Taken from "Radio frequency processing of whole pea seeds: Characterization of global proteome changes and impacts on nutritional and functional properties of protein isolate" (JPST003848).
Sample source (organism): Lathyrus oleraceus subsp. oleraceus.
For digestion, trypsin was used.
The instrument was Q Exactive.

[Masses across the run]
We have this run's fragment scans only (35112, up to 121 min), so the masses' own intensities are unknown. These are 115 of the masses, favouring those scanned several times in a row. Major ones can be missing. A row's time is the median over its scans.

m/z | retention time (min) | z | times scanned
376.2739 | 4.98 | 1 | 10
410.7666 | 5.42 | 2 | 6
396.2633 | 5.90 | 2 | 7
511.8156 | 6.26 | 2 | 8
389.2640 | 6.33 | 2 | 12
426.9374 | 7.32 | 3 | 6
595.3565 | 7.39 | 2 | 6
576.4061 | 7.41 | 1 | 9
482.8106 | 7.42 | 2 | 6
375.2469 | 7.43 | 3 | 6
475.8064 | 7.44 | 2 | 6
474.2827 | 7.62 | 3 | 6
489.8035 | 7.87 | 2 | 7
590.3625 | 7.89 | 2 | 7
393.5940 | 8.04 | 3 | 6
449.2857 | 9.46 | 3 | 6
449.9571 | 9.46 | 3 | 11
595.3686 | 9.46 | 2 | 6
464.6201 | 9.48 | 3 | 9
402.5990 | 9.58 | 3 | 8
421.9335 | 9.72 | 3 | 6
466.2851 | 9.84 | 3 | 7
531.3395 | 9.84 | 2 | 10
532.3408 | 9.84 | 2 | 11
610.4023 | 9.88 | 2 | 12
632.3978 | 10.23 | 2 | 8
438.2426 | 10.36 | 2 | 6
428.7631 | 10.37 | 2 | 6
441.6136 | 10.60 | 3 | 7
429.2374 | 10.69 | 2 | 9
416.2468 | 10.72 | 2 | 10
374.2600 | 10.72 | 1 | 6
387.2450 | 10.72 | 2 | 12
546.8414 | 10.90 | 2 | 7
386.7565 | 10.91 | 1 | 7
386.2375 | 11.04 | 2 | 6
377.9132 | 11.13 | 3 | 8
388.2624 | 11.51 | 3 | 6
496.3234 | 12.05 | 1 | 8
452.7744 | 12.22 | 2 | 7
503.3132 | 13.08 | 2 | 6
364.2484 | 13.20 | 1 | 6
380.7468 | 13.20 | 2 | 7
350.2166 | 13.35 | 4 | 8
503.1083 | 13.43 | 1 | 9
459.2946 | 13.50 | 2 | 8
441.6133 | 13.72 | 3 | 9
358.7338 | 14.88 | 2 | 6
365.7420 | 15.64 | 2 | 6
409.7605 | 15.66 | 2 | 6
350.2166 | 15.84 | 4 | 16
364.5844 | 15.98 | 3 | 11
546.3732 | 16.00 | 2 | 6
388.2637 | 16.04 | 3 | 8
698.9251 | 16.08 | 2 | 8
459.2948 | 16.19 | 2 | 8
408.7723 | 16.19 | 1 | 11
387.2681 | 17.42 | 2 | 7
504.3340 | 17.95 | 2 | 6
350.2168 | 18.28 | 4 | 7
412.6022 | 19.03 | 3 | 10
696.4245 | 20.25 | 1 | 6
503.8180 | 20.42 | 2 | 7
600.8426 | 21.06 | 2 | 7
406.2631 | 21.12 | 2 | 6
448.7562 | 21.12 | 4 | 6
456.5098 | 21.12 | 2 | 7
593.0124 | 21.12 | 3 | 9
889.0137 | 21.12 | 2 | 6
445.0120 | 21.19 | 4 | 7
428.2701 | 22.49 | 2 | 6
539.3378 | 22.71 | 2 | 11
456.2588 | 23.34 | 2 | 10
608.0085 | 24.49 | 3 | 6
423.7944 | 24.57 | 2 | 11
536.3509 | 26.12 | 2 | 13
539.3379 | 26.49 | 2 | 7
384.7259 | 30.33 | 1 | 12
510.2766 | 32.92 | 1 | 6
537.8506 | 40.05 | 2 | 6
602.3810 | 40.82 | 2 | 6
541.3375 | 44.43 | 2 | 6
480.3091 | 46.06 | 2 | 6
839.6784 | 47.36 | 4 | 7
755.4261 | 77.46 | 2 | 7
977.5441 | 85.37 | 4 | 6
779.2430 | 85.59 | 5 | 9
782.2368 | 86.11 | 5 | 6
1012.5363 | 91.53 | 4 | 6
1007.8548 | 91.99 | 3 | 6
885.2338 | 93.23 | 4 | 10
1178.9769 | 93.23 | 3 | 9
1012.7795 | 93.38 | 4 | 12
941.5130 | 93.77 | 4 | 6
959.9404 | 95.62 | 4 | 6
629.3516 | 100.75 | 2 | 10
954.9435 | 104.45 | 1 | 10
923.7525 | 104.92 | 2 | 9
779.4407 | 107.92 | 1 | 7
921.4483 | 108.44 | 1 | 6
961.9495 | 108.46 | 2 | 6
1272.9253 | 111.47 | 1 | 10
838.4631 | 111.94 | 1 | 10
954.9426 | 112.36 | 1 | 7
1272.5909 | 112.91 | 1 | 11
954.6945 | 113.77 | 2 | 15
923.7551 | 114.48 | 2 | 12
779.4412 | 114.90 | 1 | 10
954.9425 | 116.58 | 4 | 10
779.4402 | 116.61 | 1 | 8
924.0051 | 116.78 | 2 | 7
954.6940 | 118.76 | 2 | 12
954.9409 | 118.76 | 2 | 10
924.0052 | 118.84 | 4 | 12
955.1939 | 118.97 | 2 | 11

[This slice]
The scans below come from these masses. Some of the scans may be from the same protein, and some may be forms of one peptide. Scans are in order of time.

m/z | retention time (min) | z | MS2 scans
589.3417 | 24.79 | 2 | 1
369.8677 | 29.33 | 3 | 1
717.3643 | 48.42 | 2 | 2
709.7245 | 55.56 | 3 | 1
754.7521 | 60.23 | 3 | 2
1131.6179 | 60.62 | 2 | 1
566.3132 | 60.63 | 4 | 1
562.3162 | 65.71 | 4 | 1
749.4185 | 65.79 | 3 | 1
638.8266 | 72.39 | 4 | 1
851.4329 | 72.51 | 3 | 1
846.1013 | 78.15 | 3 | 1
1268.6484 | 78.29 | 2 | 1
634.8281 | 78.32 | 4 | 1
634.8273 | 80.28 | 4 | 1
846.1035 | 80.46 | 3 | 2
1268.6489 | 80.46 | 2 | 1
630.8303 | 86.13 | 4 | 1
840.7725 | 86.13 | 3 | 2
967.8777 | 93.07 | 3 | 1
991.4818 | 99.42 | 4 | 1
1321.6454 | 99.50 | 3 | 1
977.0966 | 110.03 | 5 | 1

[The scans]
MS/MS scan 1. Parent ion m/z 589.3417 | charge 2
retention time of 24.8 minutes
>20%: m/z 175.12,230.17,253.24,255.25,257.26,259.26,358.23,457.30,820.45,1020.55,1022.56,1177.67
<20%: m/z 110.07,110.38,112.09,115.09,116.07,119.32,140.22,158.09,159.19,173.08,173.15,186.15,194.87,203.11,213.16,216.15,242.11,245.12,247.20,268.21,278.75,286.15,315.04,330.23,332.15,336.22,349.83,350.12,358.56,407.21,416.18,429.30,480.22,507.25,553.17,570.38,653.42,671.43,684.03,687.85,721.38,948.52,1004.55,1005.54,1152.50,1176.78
Peak annotations: [(175.12, "y1 +R"), (507.25, "y5"), (721.38, "y7 +IT"), (820.45, "y8 +V"), (358.23, "b1 +[+229.1629]-Q"), (457.30, "b2 +V"), (570.38, "b3 +I"), (671.43, "b4 +T"), (158.09, "y1-NH3"), (245.12, "y2-NH3"), (332.15, "y3-NH3"), (653.42, "b4-H2O"), (330.23, "a1"), (429.30, "a2"), (1177.67, "precursor"), (112.09, "imm. R-NH3"), (230.17, "tag ion")]
Best hit: [+229.1629]-QVITASSSR (prob. 0.99)

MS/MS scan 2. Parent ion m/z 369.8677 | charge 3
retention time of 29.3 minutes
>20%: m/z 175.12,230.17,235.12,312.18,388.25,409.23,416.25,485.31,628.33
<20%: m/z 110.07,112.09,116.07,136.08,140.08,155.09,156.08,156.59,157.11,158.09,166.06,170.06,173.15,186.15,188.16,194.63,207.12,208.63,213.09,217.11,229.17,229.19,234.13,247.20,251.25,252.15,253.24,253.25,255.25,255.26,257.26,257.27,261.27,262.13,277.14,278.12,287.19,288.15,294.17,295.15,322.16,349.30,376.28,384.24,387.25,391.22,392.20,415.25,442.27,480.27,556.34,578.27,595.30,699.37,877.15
Peak annotations: [(175.12, "y1 +R"), (312.18, "y2 +H"), (156.59, "y2²⁺"), (409.23, "y3 +P"), (480.27, "y4 +A"), (595.30, "y5 +D"), (416.25, "b1 +[+229.1629]-W"), (628.33, "b3 +PD"), (699.37, "b4 +A"), (157.11, "y1-H2O"), (158.09, "y1-NH3"), (294.17, "y2-H2O"), (295.15, "y2-NH3"), (391.22, "y3-H2O"), (392.20, "y3-NH3"), (578.27, "y5-NH3"), (388.25, "a1"), (485.31, "a2"), (207.12, "int PH-CO"), (213.09, "int PD"), (235.12, "int PH"), (110.07, "imm. H"), (112.09, "imm. R-NH3"), (230.17, "tag ion")]
Best hit: [+229.1629]-WPDAPHR (prob. 0.99)

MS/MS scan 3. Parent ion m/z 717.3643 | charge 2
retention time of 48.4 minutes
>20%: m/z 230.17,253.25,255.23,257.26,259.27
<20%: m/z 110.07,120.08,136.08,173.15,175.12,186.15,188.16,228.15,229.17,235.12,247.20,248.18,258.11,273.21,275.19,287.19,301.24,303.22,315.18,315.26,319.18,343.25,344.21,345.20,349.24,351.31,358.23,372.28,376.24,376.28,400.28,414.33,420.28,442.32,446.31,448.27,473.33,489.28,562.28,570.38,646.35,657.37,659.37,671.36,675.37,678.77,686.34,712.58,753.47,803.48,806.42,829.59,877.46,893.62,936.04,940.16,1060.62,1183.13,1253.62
Peak annotations: nothing assigned
Best hit: not identified

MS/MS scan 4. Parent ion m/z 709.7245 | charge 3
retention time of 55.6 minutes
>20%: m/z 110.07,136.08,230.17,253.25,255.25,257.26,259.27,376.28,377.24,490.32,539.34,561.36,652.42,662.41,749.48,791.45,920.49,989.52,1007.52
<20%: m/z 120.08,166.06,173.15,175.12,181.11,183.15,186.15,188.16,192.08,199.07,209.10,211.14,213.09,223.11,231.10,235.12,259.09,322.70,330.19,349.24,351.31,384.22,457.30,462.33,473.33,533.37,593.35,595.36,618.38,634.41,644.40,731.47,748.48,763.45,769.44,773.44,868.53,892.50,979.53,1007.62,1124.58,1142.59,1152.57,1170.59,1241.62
Peak annotations: [(376.28, "y1 +K[+229.1629]"), (539.34, "y2 +Y"), (652.42, "y3 +I"), (749.48, "y4 +P"), (377.24, "b1 +[+229.1629]-F"), (490.32, "b2 +L"), (561.36, "b3 +A"), (662.41, "b4 +T"), (791.45, "b5 +E"), (920.49, "b6 +E"), (1007.52, "b7 +S"), (1170.59, "b8 +Y"), (1241.62, "b9 +A"), (634.41, "y3-H2O"), (731.47, "y4-H2O"), (644.40, "b4-H2O"), (773.44, "b5-H2O"), (989.52, "b7-H2O"), (1152.57, "b8-H2O"), (349.24, "a1"), (462.33, "a2"), (533.37, "a3"), (763.45, "a5"), (892.50, "a6"), (979.53, "a7"), (1142.59, "a8"), (181.11, "int AH-CO"), (183.15, "int PI-CO"), (209.10, "int AH"), (211.14, "int PI"), (213.09, "int TE-H2O"), (231.10, "int TE"), (235.12, "int HP"), (259.09, "int EE"), (110.07, "imm. H"), (120.08, "imm. F"), (136.08, "imm. Y"), (230.17, "tag ion")]
Best hit: [+229.1629]-FLATEESYAHPIYK[+229.1629] (prob. 0.99)

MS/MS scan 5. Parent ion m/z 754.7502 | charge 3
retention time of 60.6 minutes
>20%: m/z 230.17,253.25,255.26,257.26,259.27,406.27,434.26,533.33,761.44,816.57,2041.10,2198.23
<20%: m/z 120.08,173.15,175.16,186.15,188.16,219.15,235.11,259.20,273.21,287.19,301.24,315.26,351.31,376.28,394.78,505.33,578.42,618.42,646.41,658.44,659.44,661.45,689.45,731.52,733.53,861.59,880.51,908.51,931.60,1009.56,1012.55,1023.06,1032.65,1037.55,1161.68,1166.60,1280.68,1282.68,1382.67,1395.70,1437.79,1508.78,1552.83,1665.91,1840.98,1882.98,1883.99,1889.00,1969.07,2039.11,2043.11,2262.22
Peak annotations: [(376.28, "y1 +K[+229.1629]"), (733.53, "y2 +K[+229.1629]"), (287.19, "b1 +[+229.1629]-G"), (434.26, "b2 +F"), (533.33, "b3 +V"), (646.41, "b4 +I"), (761.44, "b5 +D"), (908.51, "b6 +F"), (1037.55, "b7 +E"), (1166.60, "b8 +E"), (1382.67, "b10 +TD"), (816.57, "y3-CH4SO"), (931.60, "y4-CH4SO"), (1032.65, "y5-CH4SO"), (1161.68, "y6-CH4SO"), (1437.79, "y8-CH4SO"), (1552.83, "y9-CH4SO"), (1665.91, "y10-CH4SO"), (259.20, "a1"), (406.27, "a2"), (505.33, "a3"), (618.42, "a4"), (880.51, "a6"), (1009.56, "a7"), (2262.22, "precursor"), (120.08, "imm. F"), (230.17, "tag ion")]
Best hit: [+229.1629]-GFVIDFEETDM[+15.9949]K[+229.1629]K[+229.1629] (prob. 0.99)

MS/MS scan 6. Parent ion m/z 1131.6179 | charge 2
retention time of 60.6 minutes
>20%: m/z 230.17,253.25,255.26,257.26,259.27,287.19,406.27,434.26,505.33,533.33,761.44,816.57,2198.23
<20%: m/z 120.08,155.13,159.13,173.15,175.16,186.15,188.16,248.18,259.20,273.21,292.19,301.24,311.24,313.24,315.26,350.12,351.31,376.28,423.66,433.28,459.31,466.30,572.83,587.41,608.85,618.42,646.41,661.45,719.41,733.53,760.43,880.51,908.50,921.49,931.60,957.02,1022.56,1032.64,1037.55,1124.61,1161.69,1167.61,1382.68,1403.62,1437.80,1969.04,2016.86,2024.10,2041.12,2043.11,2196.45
The same neutral mass as scan 5, at another charge and at about the same time. Shared peaks include that scan's b3, b4, b5, b6, b7, b10, y1 and y2.
Peak annotations: [(376.28, "y1 +K[+229.1629]"), (733.53, "y2 +K[+229.1629]"), (287.19, "b1 +[+229.1629]-G"), (434.26, "b2 +F"), (533.33, "b3 +V"), (646.41, "b4 +I"), (761.44, "b5 +D"), (908.50, "b6 +F"), (1037.55, "b7 +E"), (1382.68, "b10 +ETD"), (816.57, "y3-CH4SO"), (1032.64, "y5-CH4SO"), (1161.69, "y6-CH4SO"), (1437.80, "y8-CH4SO"), (259.20, "a1"), (406.27, "a2"), (505.33, "a3"), (618.42, "a4"), (880.51, "a6"), (120.08, "imm. F"), (230.17, "tag ion")]
Best hit: [+229.1629]-GFVIDFEETDM[+15.9949]K[+229.1629]K[+229.1629] (prob. 0.99)

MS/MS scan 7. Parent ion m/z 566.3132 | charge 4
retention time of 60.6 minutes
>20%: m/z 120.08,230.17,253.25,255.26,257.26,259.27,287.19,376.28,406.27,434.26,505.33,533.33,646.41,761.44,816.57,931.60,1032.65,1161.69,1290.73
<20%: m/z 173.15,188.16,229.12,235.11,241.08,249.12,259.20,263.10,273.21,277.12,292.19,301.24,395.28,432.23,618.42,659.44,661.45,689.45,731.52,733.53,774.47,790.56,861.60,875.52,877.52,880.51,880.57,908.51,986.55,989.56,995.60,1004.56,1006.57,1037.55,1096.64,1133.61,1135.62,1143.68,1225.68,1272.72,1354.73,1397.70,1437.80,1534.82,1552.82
Same neutral mass as scan 6, at another charge and at about the same time. Shared peaks include that scan's b2, b3, b4, b5, b6, b7, y1 and y2.
Peak annotations: [(376.28, "y1 +K[+229.1629]"), (733.53, "y2 +K[+229.1629]"), (880.57, "y3 +M[+15.9949]"), (995.60, "y4 +D"), (1096.64, "y5 +T"), (1225.68, "y6 +E"), (1354.73, "y7 +E"), (287.19, "b1 +[+229.1629]-G"), (434.26, "b2 +F"), (533.33, "b3 +V"), (646.41, "b4 +I"), (761.44, "b5 +D"), (908.51, "b6 +F"), (1037.55, "b7 +E"), (816.57, "y3-CH4SO"), (931.60, "y4-CH4SO"), (1032.65, "y5-CH4SO"), (1161.69, "y6-CH4SO"), (1290.73, "y7-CH4SO"), (1437.80, "y8-CH4SO"), (1552.82, "y9-CH4SO"), (259.20, "a1"), (406.27, "a2"), (505.33, "a3"), (618.42, "a4"), (880.51, "a6"), (229.12, "int ID"), (235.11, "int DF-CO"), (249.12, "int FE-CO"), (263.10, "int DF"), (277.12, "int FE"), (120.08, "imm. F"), (230.17, "tag ion")]
Best hit: [+229.1629]-GFVIDFEETDM[+15.9949]K[+229.1629]K[+229.1629] (prob. 0.99)

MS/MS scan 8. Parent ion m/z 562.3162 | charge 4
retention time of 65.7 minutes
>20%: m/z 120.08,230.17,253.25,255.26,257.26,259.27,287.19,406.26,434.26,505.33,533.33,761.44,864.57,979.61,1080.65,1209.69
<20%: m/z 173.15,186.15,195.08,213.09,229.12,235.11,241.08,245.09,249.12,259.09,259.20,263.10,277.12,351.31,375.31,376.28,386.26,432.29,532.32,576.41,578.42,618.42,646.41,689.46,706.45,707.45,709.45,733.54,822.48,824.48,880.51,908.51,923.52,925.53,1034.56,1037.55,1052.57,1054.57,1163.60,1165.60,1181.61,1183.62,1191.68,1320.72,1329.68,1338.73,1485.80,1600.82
Against scan 6, the neutral mass is about 15.99 Da lighter. The peaks in common include that scan's b2, b3, b4, b5, b6, b7, y1 and y2.
Peak annotations: [(376.28, "y1 +K[+229.1629]"), (733.54, "y2 +K[+229.1629]"), (864.57, "y3 +M"), (979.61, "y4 +D"), (1080.65, "y5 +T"), (1209.69, "y6 +E"), (1338.73, "y7 +E"), (1485.80, "y8 +F"), (1600.82, "y9 +D"), (287.19, "b1 +[+229.1629]-G"), (434.26, "b2 +F"), (533.33, "b3 +V"), (646.41, "b4 +I"), (761.44, "b5 +D"), (908.51, "b6 +F"), (1037.55, "b7 +E"), (1191.68, "y6-H2O"), (1320.72, "y7-H2O"), (259.20, "a1"), (406.26, "a2"), (505.33, "a3"), (618.42, "a4"), (880.51, "a6"), (229.12, "int ID"), (235.11, "int DF-CO"), (241.08, "int EE-H2O"), (249.12, "int FE-CO"), (259.09, "int EE"), (263.10, "int DF"), (277.12, "int FE"), (120.08, "imm. F"), (230.17, "tag ion")]
Best hit: [+229.1629]-GFVIDFEETDMK[+229.1629]K[+229.1629] (prob. 0.99)

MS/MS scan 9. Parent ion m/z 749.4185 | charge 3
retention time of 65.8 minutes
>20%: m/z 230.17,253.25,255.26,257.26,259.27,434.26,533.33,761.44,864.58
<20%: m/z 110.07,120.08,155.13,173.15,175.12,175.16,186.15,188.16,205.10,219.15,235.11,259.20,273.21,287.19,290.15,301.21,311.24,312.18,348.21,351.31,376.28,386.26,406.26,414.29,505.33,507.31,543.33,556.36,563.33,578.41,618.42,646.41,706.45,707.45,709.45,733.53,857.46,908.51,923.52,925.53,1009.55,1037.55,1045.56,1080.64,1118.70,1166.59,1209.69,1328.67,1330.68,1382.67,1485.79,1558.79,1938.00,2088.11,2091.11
The same neutral mass as scan 8, at another charge and at about the same time. Recurring here: scan 8's b6, b7, y1, y2, y3, y5, y6 and y8.
Peak annotations: [(376.28, "y1 +K[+229.1629]"), (733.53, "y2 +K[+229.1629]"), (864.58, "y3 +M"), (1080.64, "y5 +TD"), (1209.69, "y6 +E"), (1485.79, "y8 +FE"), (857.46, "y10²⁺ +ID"), (287.19, "b1 +[+229.1629]-G"), (434.26, "b2 +F"), (533.33, "b3 +V"), (646.41, "b4 +I"), (761.44, "b5 +D"), (908.51, "b6 +F"), (1037.55, "b7 +E"), (1166.59, "b8 +E"), (1382.67, "b10 +TD"), (259.20, "a1"), (406.26, "a2"), (505.33, "a3"), (618.42, "a4"), (120.08, "imm. F"), (230.17, "tag ion")]
Best hit: [+229.1629]-GFVIDFEETDMK[+229.1629]K[+229.1629] (prob. 0.99)

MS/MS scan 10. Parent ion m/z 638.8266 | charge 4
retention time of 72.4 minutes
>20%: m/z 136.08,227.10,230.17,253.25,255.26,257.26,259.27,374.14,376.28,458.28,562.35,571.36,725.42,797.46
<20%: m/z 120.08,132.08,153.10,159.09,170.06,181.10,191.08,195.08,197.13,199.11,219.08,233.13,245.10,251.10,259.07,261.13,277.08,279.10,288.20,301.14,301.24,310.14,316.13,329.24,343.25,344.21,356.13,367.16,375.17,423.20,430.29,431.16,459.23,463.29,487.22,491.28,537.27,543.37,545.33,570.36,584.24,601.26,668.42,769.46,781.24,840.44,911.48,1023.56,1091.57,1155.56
Peak annotations: [(376.28, "y1 +K[+229.1629]"), (562.35, "y2 +W"), (725.42, "y3 +Y"), (840.44, "y4 +D"), (911.48, "y5 +A"), (1155.56, "y7 +PM[+15.9949]"), (329.24, "b1 +[+229.1629]-V"), (458.28, "b2 +E"), (571.36, "b3 +I"), (668.42, "b4 +P"), (797.46, "b5 +E"), (1023.56, "b7 +PE"), (545.33, "y2-NH3"), (1091.57, "y7-CH4SO"), (301.24, "a1"), (430.29, "a2"), (543.37, "a3"), (769.46, "a5"), (199.11, "int PE-CO"), (219.08, "int M[+15.9949]A"), (227.10, "int PE"), (233.13, "int M[+15.9949]I-CO"), (245.10, "int PM[+15.9949]"), (251.10, "int DY-CO"), (259.07, "int EM[+15.9949]-H2O"), (261.13, "int M[+15.9949]I"), (277.08, "int EM[+15.9949]"), (279.10, "int DY"), (316.13, "int PM[+15.9949]A"), (356.13, "int PEM[+15.9949]-H2O"), (374.14, "int PEM[+15.9949]"), (375.17, "int M[+15.9949]IN"), (431.16, "int PM[+15.9949]AD"), (487.22, "int PEM[+15.9949]I"), (601.26, "int PEM[+15.9949]IN"), (136.08, "imm. Y"), (159.09, "imm. W"), (230.17, "tag ion")]
Best hit: [+229.1629]-VEIPEPEM[+15.9949]INPM[+15.9949]ADYWK[+229.1629] (prob. 0.99)

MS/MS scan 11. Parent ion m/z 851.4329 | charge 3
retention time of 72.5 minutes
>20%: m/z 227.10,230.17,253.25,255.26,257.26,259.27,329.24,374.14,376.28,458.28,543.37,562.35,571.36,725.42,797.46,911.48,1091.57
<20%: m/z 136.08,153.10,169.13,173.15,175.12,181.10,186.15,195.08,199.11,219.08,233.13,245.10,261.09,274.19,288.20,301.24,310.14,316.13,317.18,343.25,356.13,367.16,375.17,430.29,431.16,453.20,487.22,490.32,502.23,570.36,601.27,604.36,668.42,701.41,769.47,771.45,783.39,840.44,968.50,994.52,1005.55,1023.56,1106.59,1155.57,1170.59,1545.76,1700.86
The same neutral mass as scan 10, at another charge and at about the same time. Shared peaks include scan 10's b5, b7, y1, y2, y3, y4, y5 and y7.
Peak annotations: [(376.28, "y1 +K[+229.1629]"), (562.35, "y2 +W"), (725.42, "y3 +Y"), (840.44, "y4 +D"), (911.48, "y5 +A"), (1155.57, "y7 +PM[+15.9949]"), (329.24, "b1 +[+229.1629]-V"), (458.28, "b2 +E"), (571.36, "b3 +I"), (668.42, "b4 +P"), (797.46, "b5 +E"), (1023.56, "b7 +PE"), (1170.59, "b8 +M[+15.9949]"), (994.52, "y6-CH4SO"), (1091.57, "y7-CH4SO"), (1005.55, "b7-H2O"), (1106.59, "b8-CH4SO"), (301.24, "a1"), (430.29, "a2"), (543.37, "a3"), (769.47, "a5"), (199.11, "int PE-CO"), (219.08, "int M[+15.9949]A"), (227.10, "int PE"), (245.10, "int PM[+15.9949]"), (316.13, "int PM[+15.9949]A"), (356.13, "int PEM[+15.9949]-H2O"), (374.14, "int PEM[+15.9949]"), (375.17, "int M[+15.9949]IN"), (431.16, "int PM[+15.9949]AD"), (453.20, "int PEPE"), (487.22, "int PEM[+15.9949]I"), (601.27, "int PEM[+15.9949]IN"), (136.08, "imm. Y"), (230.17, "tag ion")]
Best hit: [+229.1629]-VEIPEPEM[+15.9949]INPM[+15.9949]ADYWK[+229.1629] (prob. 0.99)

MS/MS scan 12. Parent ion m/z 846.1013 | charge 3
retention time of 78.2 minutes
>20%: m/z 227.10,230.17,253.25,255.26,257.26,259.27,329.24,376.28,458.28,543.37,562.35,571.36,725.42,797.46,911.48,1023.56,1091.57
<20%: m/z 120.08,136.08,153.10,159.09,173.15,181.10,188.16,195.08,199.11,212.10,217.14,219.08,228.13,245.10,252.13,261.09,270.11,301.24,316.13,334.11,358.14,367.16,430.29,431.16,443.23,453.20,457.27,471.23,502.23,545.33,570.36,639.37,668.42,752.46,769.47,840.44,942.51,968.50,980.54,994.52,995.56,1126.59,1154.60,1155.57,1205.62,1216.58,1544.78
Compared with scan 11, the neutral mass is about 15.99 Da lighter. Recurring here: scan 11's b5, b7, y1, y2, y3, y4, y5 and y7. Moved by the same mass: scan 11's b8 to 1154.60.
Peak annotations: [(376.28, "y1 +K[+229.1629]"), (562.35, "y2 +W"), (725.42, "y3 +Y"), (840.44, "y4 +D"), (911.48, "y5 +A"), (1155.57, "y7 +PM[+15.9949]"), (329.24, "b1 +[+229.1629]-V"), (458.28, "b2 +E"), (571.36, "b3 +I"), (668.42, "b4 +P"), (797.46, "b5 +E"), (1023.56, "b7 +PE"), (1154.60, "b8 +M"), (545.33, "y2-NH3"), (994.52, "y6-CH4SO"), (1091.57, "y7-CH4SO"), (1205.62, "y8-CH4SO"), (301.24, "a1"), (430.29, "a2"), (543.37, "a3"), (769.47, "a5"), (995.56, "a7"), (1126.59, "a8"), (199.11, "int PE-CO"), (212.10, "int NP"), (219.08, "int M[+15.9949]A"), (227.10, "int PE"), (228.13, "int IN"), (245.10, "int PM[+15.9949]"), (316.13, "int PM[+15.9949]A"), (334.11, "int M[+15.9949]AD"), (358.14, "int PEM"), (431.16, "int PM[+15.9949]AD"), (453.20, "int PEPE"), (471.23, "int PEMI"), (136.08, "imm. Y"), (159.09, "imm. W"), (230.17, "tag ion")]
Best hit: [+229.1629]-VEIPEPEMINPM[+15.9949]ADYWK[+229.1629] (prob. 0.99)

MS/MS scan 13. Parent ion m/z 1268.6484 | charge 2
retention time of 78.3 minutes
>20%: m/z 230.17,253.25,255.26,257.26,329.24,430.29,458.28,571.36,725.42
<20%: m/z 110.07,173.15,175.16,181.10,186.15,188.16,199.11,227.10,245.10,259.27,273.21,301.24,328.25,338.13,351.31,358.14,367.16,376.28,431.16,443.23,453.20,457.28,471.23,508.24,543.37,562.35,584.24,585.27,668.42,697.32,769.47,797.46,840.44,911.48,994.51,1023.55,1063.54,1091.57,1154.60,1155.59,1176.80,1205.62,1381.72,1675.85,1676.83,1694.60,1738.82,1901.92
The same neutral mass as scan 12, at another charge and at about the same time. The peaks in common include scan 12's b5, b7, b8, y1, y2, y3, y4 and y5.
Peak annotations: [(376.28, "y1 +K[+229.1629]"), (562.35, "y2 +W"), (725.42, "y3 +Y"), (840.44, "y4 +D"), (911.48, "y5 +A"), (329.24, "b1 +[+229.1629]-V"), (458.28, "b2 +E"), (571.36, "b3 +I"), (668.42, "b4 +P"), (797.46, "b5 +E"), (1023.55, "b7 +PE"), (1154.60, "b8 +M"), (1381.72, "b10 +IN"), (994.51, "y6-CH4SO"), (1091.57, "y7-CH4SO"), (1205.62, "y8-CH4SO"), (1901.92, "y14-CH4SO"), (301.24, "a1"), (430.29, "a2"), (543.37, "a3"), (769.47, "a5"), (199.11, "int PE-CO"), (227.10, "int PE"), (245.10, "int PM[+15.9949]"), (358.14, "int PEM"), (431.16, "int PM[+15.9949]AD"), (453.20, "int PEPE"), (471.23, "int PEMI"), (584.24, "int PEPEM"), (585.27, "int PEMIN"), (697.32, "int PEPEMI"), (230.17, "tag ion")]
Best hit: [+229.1629]-VEIPEPEMINPM[+15.9949]ADYWK[+229.1629] (prob. 0.99)

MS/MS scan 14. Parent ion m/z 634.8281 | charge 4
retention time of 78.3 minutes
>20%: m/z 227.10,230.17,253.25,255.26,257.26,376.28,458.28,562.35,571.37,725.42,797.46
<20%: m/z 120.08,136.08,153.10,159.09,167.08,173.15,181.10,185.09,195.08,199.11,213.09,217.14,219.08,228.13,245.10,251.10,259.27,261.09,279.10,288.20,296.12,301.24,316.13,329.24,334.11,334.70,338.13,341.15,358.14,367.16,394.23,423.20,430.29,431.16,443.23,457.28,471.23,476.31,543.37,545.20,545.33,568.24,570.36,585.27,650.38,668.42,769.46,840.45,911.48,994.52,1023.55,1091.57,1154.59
The same neutral mass as scan 13, in a different charge state and at about the same time. Recurring here: that scan's b5, b7, b8, y1, y2, y3, y4 and y5.
Peak annotations: [(376.28, "y1 +K[+229.1629]"), (562.35, "y2 +W"), (725.42, "y3 +Y"), (840.45, "y4 +D"), (911.48, "y5 +A"), (329.24, "b1 +[+229.1629]-V"), (458.28, "b2 +E"), (571.37, "b3 +I"), (668.42, "b4 +P"), (797.46, "b5 +E"), (1023.55, "b7 +PE"), (1154.59, "b8 +M"), (545.33, "y2-NH3"), (994.52, "y6-CH4SO"), (1091.57, "y7-CH4SO"), (301.24, "a1"), (430.29, "a2"), (543.37, "a3"), (769.46, "a5"), (199.11, "int PE-CO"), (219.08, "int M[+15.9949]A"), (227.10, "int PE"), (228.13, "int IN"), (245.10, "int PM[+15.9949]"), (251.10, "int DY-CO"), (261.09, "int EM"), (279.10, "int DY"), (316.13, "int PM[+15.9949]A"), (334.11, "int M[+15.9949]AD"), (358.14, "int PEM"), (431.16, "int PM[+15.9949]AD"), (471.23, "int PEMI"), (585.27, "int PEMIN"), (136.08, "imm. Y"), (159.09, "imm. W"), (230.17, "tag ion")]
Best hit: [+229.1629]-VEIPEPEMINPM[+15.9949]ADYWK[+229.1629] (prob. 0.75); alternatively [+229.1629]-VEIPEPEM[+15.9949]INPMADYWK[+229.1629] (prob. 0.20)
Localization is not certain.

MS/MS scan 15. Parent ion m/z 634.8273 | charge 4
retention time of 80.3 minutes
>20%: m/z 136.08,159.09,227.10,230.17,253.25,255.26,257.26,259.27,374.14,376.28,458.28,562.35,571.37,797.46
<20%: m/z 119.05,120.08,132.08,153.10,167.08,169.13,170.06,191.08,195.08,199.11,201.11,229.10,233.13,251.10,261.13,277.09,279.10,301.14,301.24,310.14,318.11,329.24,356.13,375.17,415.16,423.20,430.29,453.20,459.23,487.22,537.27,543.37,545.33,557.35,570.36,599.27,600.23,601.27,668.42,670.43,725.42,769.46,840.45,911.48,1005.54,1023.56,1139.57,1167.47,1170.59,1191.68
The same neutral mass as scan 12, at another charge, but 2 min later. A modification may sit on another residue here, which would move the fragments between the two sites. The peaks in common include scan 12's b4, b5, b7, y1, y2, y3, y4 and y5.
Peak annotations: [(376.28, "y1 +K[+229.1629]"), (562.35, "y2 +W"), (725.42, "y3 +Y"), (840.45, "y4 +D"), (911.48, "y5 +A"), (1139.57, "y7 +PM"), (329.24, "b1 +[+229.1629]-V"), (458.28, "b2 +E"), (571.37, "b3 +I"), (668.42, "b4 +P"), (797.46, "b5 +E"), (1023.56, "b7 +PE"), (1170.59, "b8 +M[+15.9949]"), (545.33, "y2-NH3"), (1005.54, "b7-H2O"), (301.24, "a1"), (430.29, "a2"), (543.37, "a3"), (769.46, "a5"), (199.11, "int PE-CO"), (201.11, "int PM-CO"), (227.10, "int PE"), (229.10, "int PM"), (233.13, "int M[+15.9949]I-CO"), (251.10, "int DY-CO"), (261.13, "int M[+15.9949]I"), (277.09, "int EM[+15.9949]"), (279.10, "int DY"), (318.11, "int MAD"), (356.13, "int PEM[+15.9949]-H2O"), (374.14, "int PEM[+15.9949]"), (375.17, "int M[+15.9949]IN"), (415.16, "int PMAD"), (453.20, "int PEPE"), (487.22, "int PEM[+15.9949]I"), (600.23, "int PEPEM[+15.9949]"), (601.27, "int PEM[+15.9949]IN"), (136.08, "imm. Y"), (159.09, "imm. W"), (230.17, "tag ion")]
Best hit: [+229.1629]-VEIPEPEM[+15.9949]INPMADYWK[+229.1629] (prob. 0.98)

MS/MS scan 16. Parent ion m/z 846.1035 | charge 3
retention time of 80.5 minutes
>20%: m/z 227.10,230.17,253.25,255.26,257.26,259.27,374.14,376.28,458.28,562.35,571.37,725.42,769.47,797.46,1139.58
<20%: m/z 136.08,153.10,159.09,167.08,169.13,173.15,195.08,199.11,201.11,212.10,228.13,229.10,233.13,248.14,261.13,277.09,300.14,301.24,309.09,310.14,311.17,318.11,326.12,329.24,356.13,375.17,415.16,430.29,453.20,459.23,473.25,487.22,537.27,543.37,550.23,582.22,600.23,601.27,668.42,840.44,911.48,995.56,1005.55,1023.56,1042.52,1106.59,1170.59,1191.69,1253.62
The same neutral mass as scan 13, in a different charge state, but 2 min later. A modification may sit on another residue here, which would move the fragments between the two sites. Shared peaks include that scan's b4, b5, b7, y1, y2, y3, y4 and y5.
Peak annotations: [(376.28, "y1 +K[+229.1629]"), (562.35, "y2 +W"), (725.42, "y3 +Y"), (840.44, "y4 +D"), (911.48, "y5 +A"), (1042.52, "y6 +M"), (1139.58, "y7 +P"), (1253.62, "y8 +N"), (329.24, "b1 +[+229.1629]-V"), (458.28, "b2 +E"), (571.37, "b3 +I"), (668.42, "b4 +P"), (797.46, "b5 +E"), (1023.56, "b7 +PE"), (1170.59, "b8 +M[+15.9949]"), (1005.55, "b7-H2O"), (1106.59, "b8-CH4SO"), (301.24, "a1"), (430.29, "a2"), (543.37, "a3"), (769.47, "a5"), (995.56, "a7"), (199.11, "int PE-CO"), (201.11, "int PM-CO"), (212.10, "int NP"), (227.10, "int PE"), (228.13, "int IN"), (229.10, "int PM"), (233.13, "int M[+15.9949]I-CO"), (261.13, "int M[+15.9949]I"), (277.09, "int EM[+15.9949]"), (300.14, "int PMA"), (318.11, "int MAD"), (356.13, "int PEM[+15.9949]-H2O"), (374.14, "int PEM[+15.9949]"), (375.17, "int M[+15.9949]IN"), (415.16, "int PMAD"), (453.20, "int PEPE"), (487.22, "int PEM[+15.9949]I"), (600.23, "int PEPEM[+15.9949]"), (601.27, "int PEM[+15.9949]IN"), (136.08, "imm. Y"), (159.09, "imm. W"), (230.17, "tag ion")]
Best hit: [+229.1629]-VEIPEPEM[+15.9949]INPMADYWK[+229.1629] (prob. 0.99)

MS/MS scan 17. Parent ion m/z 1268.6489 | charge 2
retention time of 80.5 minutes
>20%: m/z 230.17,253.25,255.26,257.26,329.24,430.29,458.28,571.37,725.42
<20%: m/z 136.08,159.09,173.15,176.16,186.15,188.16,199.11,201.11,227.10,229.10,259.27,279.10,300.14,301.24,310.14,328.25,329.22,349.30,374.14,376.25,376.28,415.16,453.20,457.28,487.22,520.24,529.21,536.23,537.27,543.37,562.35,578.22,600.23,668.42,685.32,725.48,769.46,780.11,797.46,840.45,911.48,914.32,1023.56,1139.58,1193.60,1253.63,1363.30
The same precursor as scan 13, but 2 min later. A modification may sit on another residue here, which would move the fragments between the two sites. The peaks in common include scan 13's b4, b5, b7, y1, y2, y3, y4 and y5.
Peak annotations: [(376.28, "y1 +K[+229.1629]"), (562.35, "y2 +W"), (725.42, "y3 +Y"), (840.45, "y4 +D"), (911.48, "y5 +A"), (1139.58, "y7 +PM"), (329.24, "b1 +[+229.1629]-V"), (458.28, "b2 +E"), (571.37, "b3 +I"), (668.42, "b4 +P"), (797.46, "b5 +E"), (1023.56, "b7 +PE"), (301.24, "a1"), (430.29, "a2"), (543.37, "a3"), (769.46, "a5"), (199.11, "int PE-CO"), (201.11, "int PM-CO"), (227.10, "int PE"), (229.10, "int PM"), (279.10, "int DY"), (300.14, "int PMA"), (374.14, "int PEM[+15.9949]"), (415.16, "int PMAD"), (453.20, "int PEPE"), (487.22, "int PEM[+15.9949]I"), (578.22, "int PMADY"), (600.23, "int PEPEM[+15.9949]"), (136.08, "imm. Y"), (159.09, "imm. W"), (230.17, "tag ion")]
Best hit: [+229.1629]-VEIPEPEM[+15.9949]INPMADYWK[+229.1629] (prob. 0.99)

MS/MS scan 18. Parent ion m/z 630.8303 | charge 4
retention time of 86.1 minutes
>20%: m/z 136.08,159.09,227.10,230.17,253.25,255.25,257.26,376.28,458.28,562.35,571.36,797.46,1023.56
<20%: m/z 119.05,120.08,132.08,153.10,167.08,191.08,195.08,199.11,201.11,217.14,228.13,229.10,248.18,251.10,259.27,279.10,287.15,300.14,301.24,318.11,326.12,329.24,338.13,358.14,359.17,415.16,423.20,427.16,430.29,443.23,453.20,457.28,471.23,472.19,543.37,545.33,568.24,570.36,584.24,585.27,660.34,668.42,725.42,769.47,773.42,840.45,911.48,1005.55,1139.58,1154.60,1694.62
Against scan 15, the neutral mass is about 15.99 Da lighter. Shared peaks include that scan's b5, b7, y1, y2, y3, y4, y5 and y7. Shifted by that mass: scan 15's b8 to 1154.60.
Peak annotations: [(376.28, "y1 +K[+229.1629]"), (562.35, "y2 +W"), (725.42, "y3 +Y"), (840.45, "y4 +D"), (911.48, "y5 +A"), (1139.58, "y7 +PM"), (329.24, "b1 +[+229.1629]-V"), (458.28, "b2 +E"), (571.36, "b3 +I"), (668.42, "b4 +P"), (797.46, "b5 +E"), (1023.56, "b7 +PE"), (1154.60, "b8 +M"), (545.33, "y2-NH3"), (1005.55, "b7-H2O"), (301.24, "a1"), (430.29, "a2"), (543.37, "a3"), (769.47, "a5"), (199.11, "int PE-CO"), (201.11, "int PM-CO"), (227.10, "int PE"), (228.13, "int IN"), (229.10, "int PM"), (251.10, "int DY-CO"), (279.10, "int DY"), (300.14, "int PMA"), (318.11, "int MAD"), (358.14, "int PEM"), (359.17, "int MIN"), (415.16, "int PMAD"), (453.20, "int PEPE"), (471.23, "int PEMI"), (584.24, "int PEPEM"), (585.27, "int PEMIN"), (136.08, "imm. Y"), (159.09, "imm. W"), (230.17, "tag ion")]
Best hit: [+229.1629]-VEIPEPEMINPMADYWK[+229.1629] (prob. 0.99)

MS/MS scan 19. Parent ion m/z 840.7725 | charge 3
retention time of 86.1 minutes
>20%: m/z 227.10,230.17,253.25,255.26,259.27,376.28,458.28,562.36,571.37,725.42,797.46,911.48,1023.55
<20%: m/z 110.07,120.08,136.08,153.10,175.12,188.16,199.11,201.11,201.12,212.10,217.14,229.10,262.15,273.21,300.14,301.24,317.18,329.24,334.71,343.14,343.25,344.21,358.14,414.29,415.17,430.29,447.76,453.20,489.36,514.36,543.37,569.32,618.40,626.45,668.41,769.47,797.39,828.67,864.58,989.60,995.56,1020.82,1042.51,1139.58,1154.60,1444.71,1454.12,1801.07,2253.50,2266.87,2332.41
The same neutral mass as scan 18, at another charge and at about the same time. Recurring here: scan 18's b5, b7, b8, y1, y2, y3, y5 and y7.
Peak annotations: [(376.28, "y1 +K[+229.1629]"), (562.36, "y2 +W"), (725.42, "y3 +Y"), (911.48, "y5 +AD"), (1042.51, "y6 +M"), (1139.58, "y7 +P"), (329.24, "b1 +[+229.1629]-V"), (458.28, "b2 +E"), (571.37, "b3 +I"), (668.41, "b4 +P"), (797.46, "b5 +E"), (1023.55, "b7 +PE"), (1154.60, "b8 +M"), (301.24, "a1"), (430.29, "a2"), (543.37, "a3"), (769.47, "a5"), (995.56, "a7"), (199.11, "int PE-CO"), (201.11, "int PM-CO"), (212.10, "int NP"), (227.10, "int PE"), (229.10, "int PM"), (300.14, "int PMA"), (343.14, "int NPM"), (358.14, "int PEM"), (415.17, "int PMAD"), (453.20, "int PEPE"), (136.08, "imm. Y"), (230.17, "tag ion")]
Best hit: [+229.1629]-VEIPEPEMINPMADYWK[+229.1629] (prob. 0.99)

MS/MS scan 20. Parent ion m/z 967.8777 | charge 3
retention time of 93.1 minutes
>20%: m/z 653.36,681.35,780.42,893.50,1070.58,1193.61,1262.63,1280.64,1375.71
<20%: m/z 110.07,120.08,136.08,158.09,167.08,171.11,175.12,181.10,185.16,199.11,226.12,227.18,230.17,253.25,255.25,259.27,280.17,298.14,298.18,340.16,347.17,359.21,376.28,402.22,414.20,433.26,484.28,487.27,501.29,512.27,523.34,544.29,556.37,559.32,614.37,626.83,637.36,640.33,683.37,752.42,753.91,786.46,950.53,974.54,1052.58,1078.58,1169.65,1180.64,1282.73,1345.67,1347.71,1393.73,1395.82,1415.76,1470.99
Peak annotations: [(175.12, "y1 +R"), (347.17, "y3 +GD"), (559.32, "y5 +LV"), (280.17, "y5²⁺"), (1070.58, "y10"), (1169.65, "y11 +V"), (1282.73, "y12 +L"), (1395.82, "y13 +L"), (359.21, "b1 +[+229.1629]-E"), (487.27, "b3 +AG"), (544.29, "b4 +G"), (681.35, "b5 +H"), (780.42, "b6 +V"), (893.50, "b7 +I"), (950.53, "b8 +G"), (1078.58, "b9 +Q"), (1193.61, "b10 +D"), (1280.64, "b11 +S"), (1393.73, "b12 +L"), (753.91, "b13²⁺ +I"), (158.09, "y1-NH3"), (1052.58, "y10-H2O"), (1262.63, "b11-H2O"), (1375.71, "b12-H2O"), (653.36, "a5"), (752.42, "a6"), (171.11, "int IG"), (181.10, "int PT-H2O"), (199.11, "int PT"), (227.18, "int LI"), (298.18, "int VPT"), (414.20, "int IGQD"), (512.27, "int PTVVD"), (110.07, "imm. H"), (230.17, "tag ion")]
Best hit: [+229.1629]-EAGGHVIGQDSLILLVPTVVDLVGDR (prob. 0.99)

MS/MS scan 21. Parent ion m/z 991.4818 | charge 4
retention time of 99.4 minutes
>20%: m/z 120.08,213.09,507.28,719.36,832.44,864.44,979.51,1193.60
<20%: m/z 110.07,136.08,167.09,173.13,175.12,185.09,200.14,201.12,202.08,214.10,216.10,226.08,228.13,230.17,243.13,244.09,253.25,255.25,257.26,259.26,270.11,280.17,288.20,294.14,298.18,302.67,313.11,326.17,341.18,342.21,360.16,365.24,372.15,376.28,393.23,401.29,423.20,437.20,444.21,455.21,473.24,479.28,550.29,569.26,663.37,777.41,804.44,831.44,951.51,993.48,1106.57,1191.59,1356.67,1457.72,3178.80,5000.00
Peak annotations: [(175.12, "y1 +R"), (288.20, "y2 +L"), (401.29, "y3 +L"), (550.29, "y4 +C[+45.9877]"), (663.37, "y5 +L"), (777.41, "y6 +N"), (864.44, "y7 +S"), (993.48, "y8 +E"), (1106.57, "y9 +L"), (1193.60, "y10 +S"), (1356.67, "y11 +Y"), (1457.72, "y12 +T"), (393.23, "b1 +[+229.1629]-Y"), (507.28, "b2 +N"), (719.36, "b4 +PD"), (832.44, "b5 +I"), (979.51, "b6 +F"), (1191.59, "b8 +PD"), (365.24, "a1"), (479.28, "a2"), (804.44, "a5"), (951.51, "a6"), (173.13, "int SL-CO"), (185.09, "int PD-CO"), (200.14, "int QV-CO"), (201.12, "int SL"), (202.08, "int NS"), (213.09, "int PD"), (216.10, "int SQ"), (226.08, "int EN-H2O"), (228.13, "int QV"), (243.13, "int LE"), (244.09, "int EN"), (326.17, "int PDI"), (360.16, "int FPD"), (372.15, "int NEQ"), (444.21, "int LENS"), (455.21, "int PDLE"), (473.24, "int PDIF"), (569.26, "int PDLEN"), (120.08, "imm. F"), (136.08, "imm. Y"), (230.17, "tag ion")]
Best hit: [+229.1629]-YNPDIFPDLENSVNEQVSSQTYSLESNLC[+45.9877]LLR (prob. 0.90)

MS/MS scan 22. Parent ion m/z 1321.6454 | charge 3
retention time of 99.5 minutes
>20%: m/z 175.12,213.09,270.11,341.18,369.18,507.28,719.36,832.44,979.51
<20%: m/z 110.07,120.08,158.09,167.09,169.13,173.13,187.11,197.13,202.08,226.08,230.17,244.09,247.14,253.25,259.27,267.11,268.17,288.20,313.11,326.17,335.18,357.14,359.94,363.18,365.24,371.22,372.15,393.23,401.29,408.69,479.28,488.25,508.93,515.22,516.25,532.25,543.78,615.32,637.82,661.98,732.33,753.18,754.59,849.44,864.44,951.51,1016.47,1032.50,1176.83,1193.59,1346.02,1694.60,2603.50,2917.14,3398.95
Same neutral mass as scan 21, in a different charge state and at about the same time. Shared peaks include that scan's b4, b5, b6, y1, y2, y3, y7 and y10.
Peak annotations: [(175.12, "y1 +R"), (288.20, "y2 +L"), (401.29, "y3 +L"), (864.44, "y7"), (1193.59, "y10 +SLE"), (393.23, "b1 +[+229.1629]-Y"), (507.28, "b2 +N"), (719.36, "b4 +PD"), (832.44, "b5 +I"), (979.51, "b6 +F"), (158.09, "y1-NH3"), (365.24, "a1"), (479.28, "a2"), (951.51, "a6"), (187.11, "int SV"), (202.08, "int NS"), (213.09, "int PD"), (226.08, "int EN-H2O"), (244.09, "int EN"), (326.17, "int PDI"), (372.15, "int NEQ"), (120.08, "imm. F"), (230.17, "tag ion")]
Best hit: [+229.1629]-YNPDIFPDLENSVNEQVSSQTYSLESNLC[+45.9877]LLR (prob. 0.90)

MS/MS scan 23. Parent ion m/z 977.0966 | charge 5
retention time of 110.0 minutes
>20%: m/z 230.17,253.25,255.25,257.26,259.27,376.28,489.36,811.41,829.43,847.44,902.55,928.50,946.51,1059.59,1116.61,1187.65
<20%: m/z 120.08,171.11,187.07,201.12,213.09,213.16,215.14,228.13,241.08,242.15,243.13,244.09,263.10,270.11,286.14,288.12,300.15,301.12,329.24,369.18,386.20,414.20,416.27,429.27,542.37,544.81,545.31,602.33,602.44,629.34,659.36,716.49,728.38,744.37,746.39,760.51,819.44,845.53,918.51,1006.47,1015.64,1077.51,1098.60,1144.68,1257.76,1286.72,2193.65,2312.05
Peak annotations: [(376.28, "y1 +K[+229.1629]"), (489.36, "y2 +I"), (602.44, "y3 +L"), (760.51, "y5 +GT"), (429.27, "b2 +[+229.1629]-AQ"), (629.34, "b4 +AE"), (744.37, "b5 +D"), (1006.47, "b7 +FD"), (1077.51, "b8 +A"), (120.08, "imm. F"), (230.17, "tag ion")]
Best hit: [+229.1629]-AQAEDFDAEEGELIK[+229.1629]EENEQEEEVFDQVGEILGTLIK[+229.1629] (prob. 0.90)

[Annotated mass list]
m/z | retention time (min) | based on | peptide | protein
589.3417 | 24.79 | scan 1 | [+229.1629]-QVITASSSR | Uncharacterized protein (A0A9D4VKG7)
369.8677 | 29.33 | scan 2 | [+229.1629]-WPDAPHR | Uncharacterized protein (A0A9D5AJ26)
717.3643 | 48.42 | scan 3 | unknown | -
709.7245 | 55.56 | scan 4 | [+229.1629]-FLATEESYAHPIYK[+229.1629] | Uncharacterized protein (A0A9D5AJ26)
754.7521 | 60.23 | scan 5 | [+229.1629]-GFVIDFEETDM[+15.9949]K[+229.1629]K[+229.1629] | Oil body-associated protein 2A (A0A9D5BQ22)
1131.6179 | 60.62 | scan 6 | [+229.1629]-GFVIDFEETDM[+15.9949]K[+229.1629]K[+229.1629] | Oil body-associated protein 2A (A0A9D5BQ22)
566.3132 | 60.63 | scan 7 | [+229.1629]-GFVIDFEETDM[+15.9949]K[+229.1629]K[+229.1629] | Oil body-associated protein 2A (A0A9D5BQ22)
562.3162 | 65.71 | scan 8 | [+229.1629]-GFVIDFEETDMK[+229.1629]K[+229.1629] | Oil body-associated protein 2A (A0A9D5BQ22)
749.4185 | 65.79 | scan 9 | [+229.1629]-GFVIDFEETDMK[+229.1629]K[+229.1629] | Oil body-associated protein 2A (A0A9D5BQ22)
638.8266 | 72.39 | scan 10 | [+229.1629]-VEIPEPEM[+15.9949]INPM[+15.9949]ADYWK[+229.1629] | Oil body-associated protein 2A (A0A9D5BQ22)
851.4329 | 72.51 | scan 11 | [+229.1629]-VEIPEPEM[+15.9949]INPM[+15.9949]ADYWK[+229.1629] | Oil body-associated protein 2A (A0A9D5BQ22)
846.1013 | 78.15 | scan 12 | [+229.1629]-VEIPEPEMINPM[+15.9949]ADYWK[+229.1629] | Oil body-associated protein 2A (A0A9D5BQ22)
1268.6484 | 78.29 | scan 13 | [+229.1629]-VEIPEPEMINPM[+15.9949]ADYWK[+229.1629] | Oil body-associated protein 2A (A0A9D5BQ22)
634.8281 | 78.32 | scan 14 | [+229.1629]-VEIPEPEMINPM[+15.9949]ADYWK[+229.1629] (site uncertain) | Oil body-associated protein 2A (A0A9D5BQ22)
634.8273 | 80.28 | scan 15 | [+229.1629]-VEIPEPEM[+15.9949]INPMADYWK[+229.1629] | Oil body-associated protein 2A (A0A9D5BQ22)
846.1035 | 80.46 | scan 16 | [+229.1629]-VEIPEPEM[+15.9949]INPMADYWK[+229.1629] | Oil body-associated protein 2A (A0A9D5BQ22)
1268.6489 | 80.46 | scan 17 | [+229.1629]-VEIPEPEM[+15.9949]INPMADYWK[+229.1629] | Oil body-associated protein 2A (A0A9D5BQ22)
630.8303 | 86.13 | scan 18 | [+229.1629]-VEIPEPEMINPMADYWK[+229.1629] | Oil body-associated protein 2A (A0A9D5BQ22)
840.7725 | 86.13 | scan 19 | [+229.1629]-VEIPEPEMINPMADYWK[+229.1629] | Oil body-associated protein 2A (A0A9D5BQ22)
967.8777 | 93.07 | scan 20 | [+229.1629]-EAGGHVIGQDSLILLVPTVVDLVGDR | Uncharacterized protein (A0A9D5AJ26)
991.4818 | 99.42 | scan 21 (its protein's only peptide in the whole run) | [+229.1629]-YNPDIFPDLENSVNEQVSSQTYSLESNLC[+45.9877]LLR | Eukaryotic translation initiation factor 3 subunit K (A0A9D4XAY7) (rests on one peptide)
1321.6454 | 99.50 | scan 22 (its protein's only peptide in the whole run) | [+229.1629]-YNPDIFPDLENSVNEQVSSQTYSLESNLC[+45.9877]LLR | Eukaryotic translation initiation factor 3 subunit K (A0A9D4XAY7) (rests on one peptide)
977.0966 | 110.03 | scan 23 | [+229.1629]-AQAEDFDAEEGELIK[+229.1629]EENEQEEEVFDQVGEILGTLIK[+229.1629] | Uncharacterized protein (A0A9D4VKG7)

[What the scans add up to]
- Scans 1 and 23: 2 peptides of Uncharacterized protein (KIW84_071839, A0A9D4VKG7). These scans cover residues 818-826 and 834-870 of its 1117 residues.
- Scans 2, 4 and 20: 3 peptides of Uncharacterized protein (KIW84_053655, A0A9D5AJ26). These scans cover residues 140-165, 198-211 and 231-237 of its 330 residues.
- Scans 5, 6, 7, 8, 9, 10, 11, 12, 13, 14, 15, 16, 17, 18 and 19: 2 peptides of Oil body-associated protein 2A (KIW84_015179, A0A9D5BQ22). These scans cover residues 208-224 and 229-241 of its 246 residues.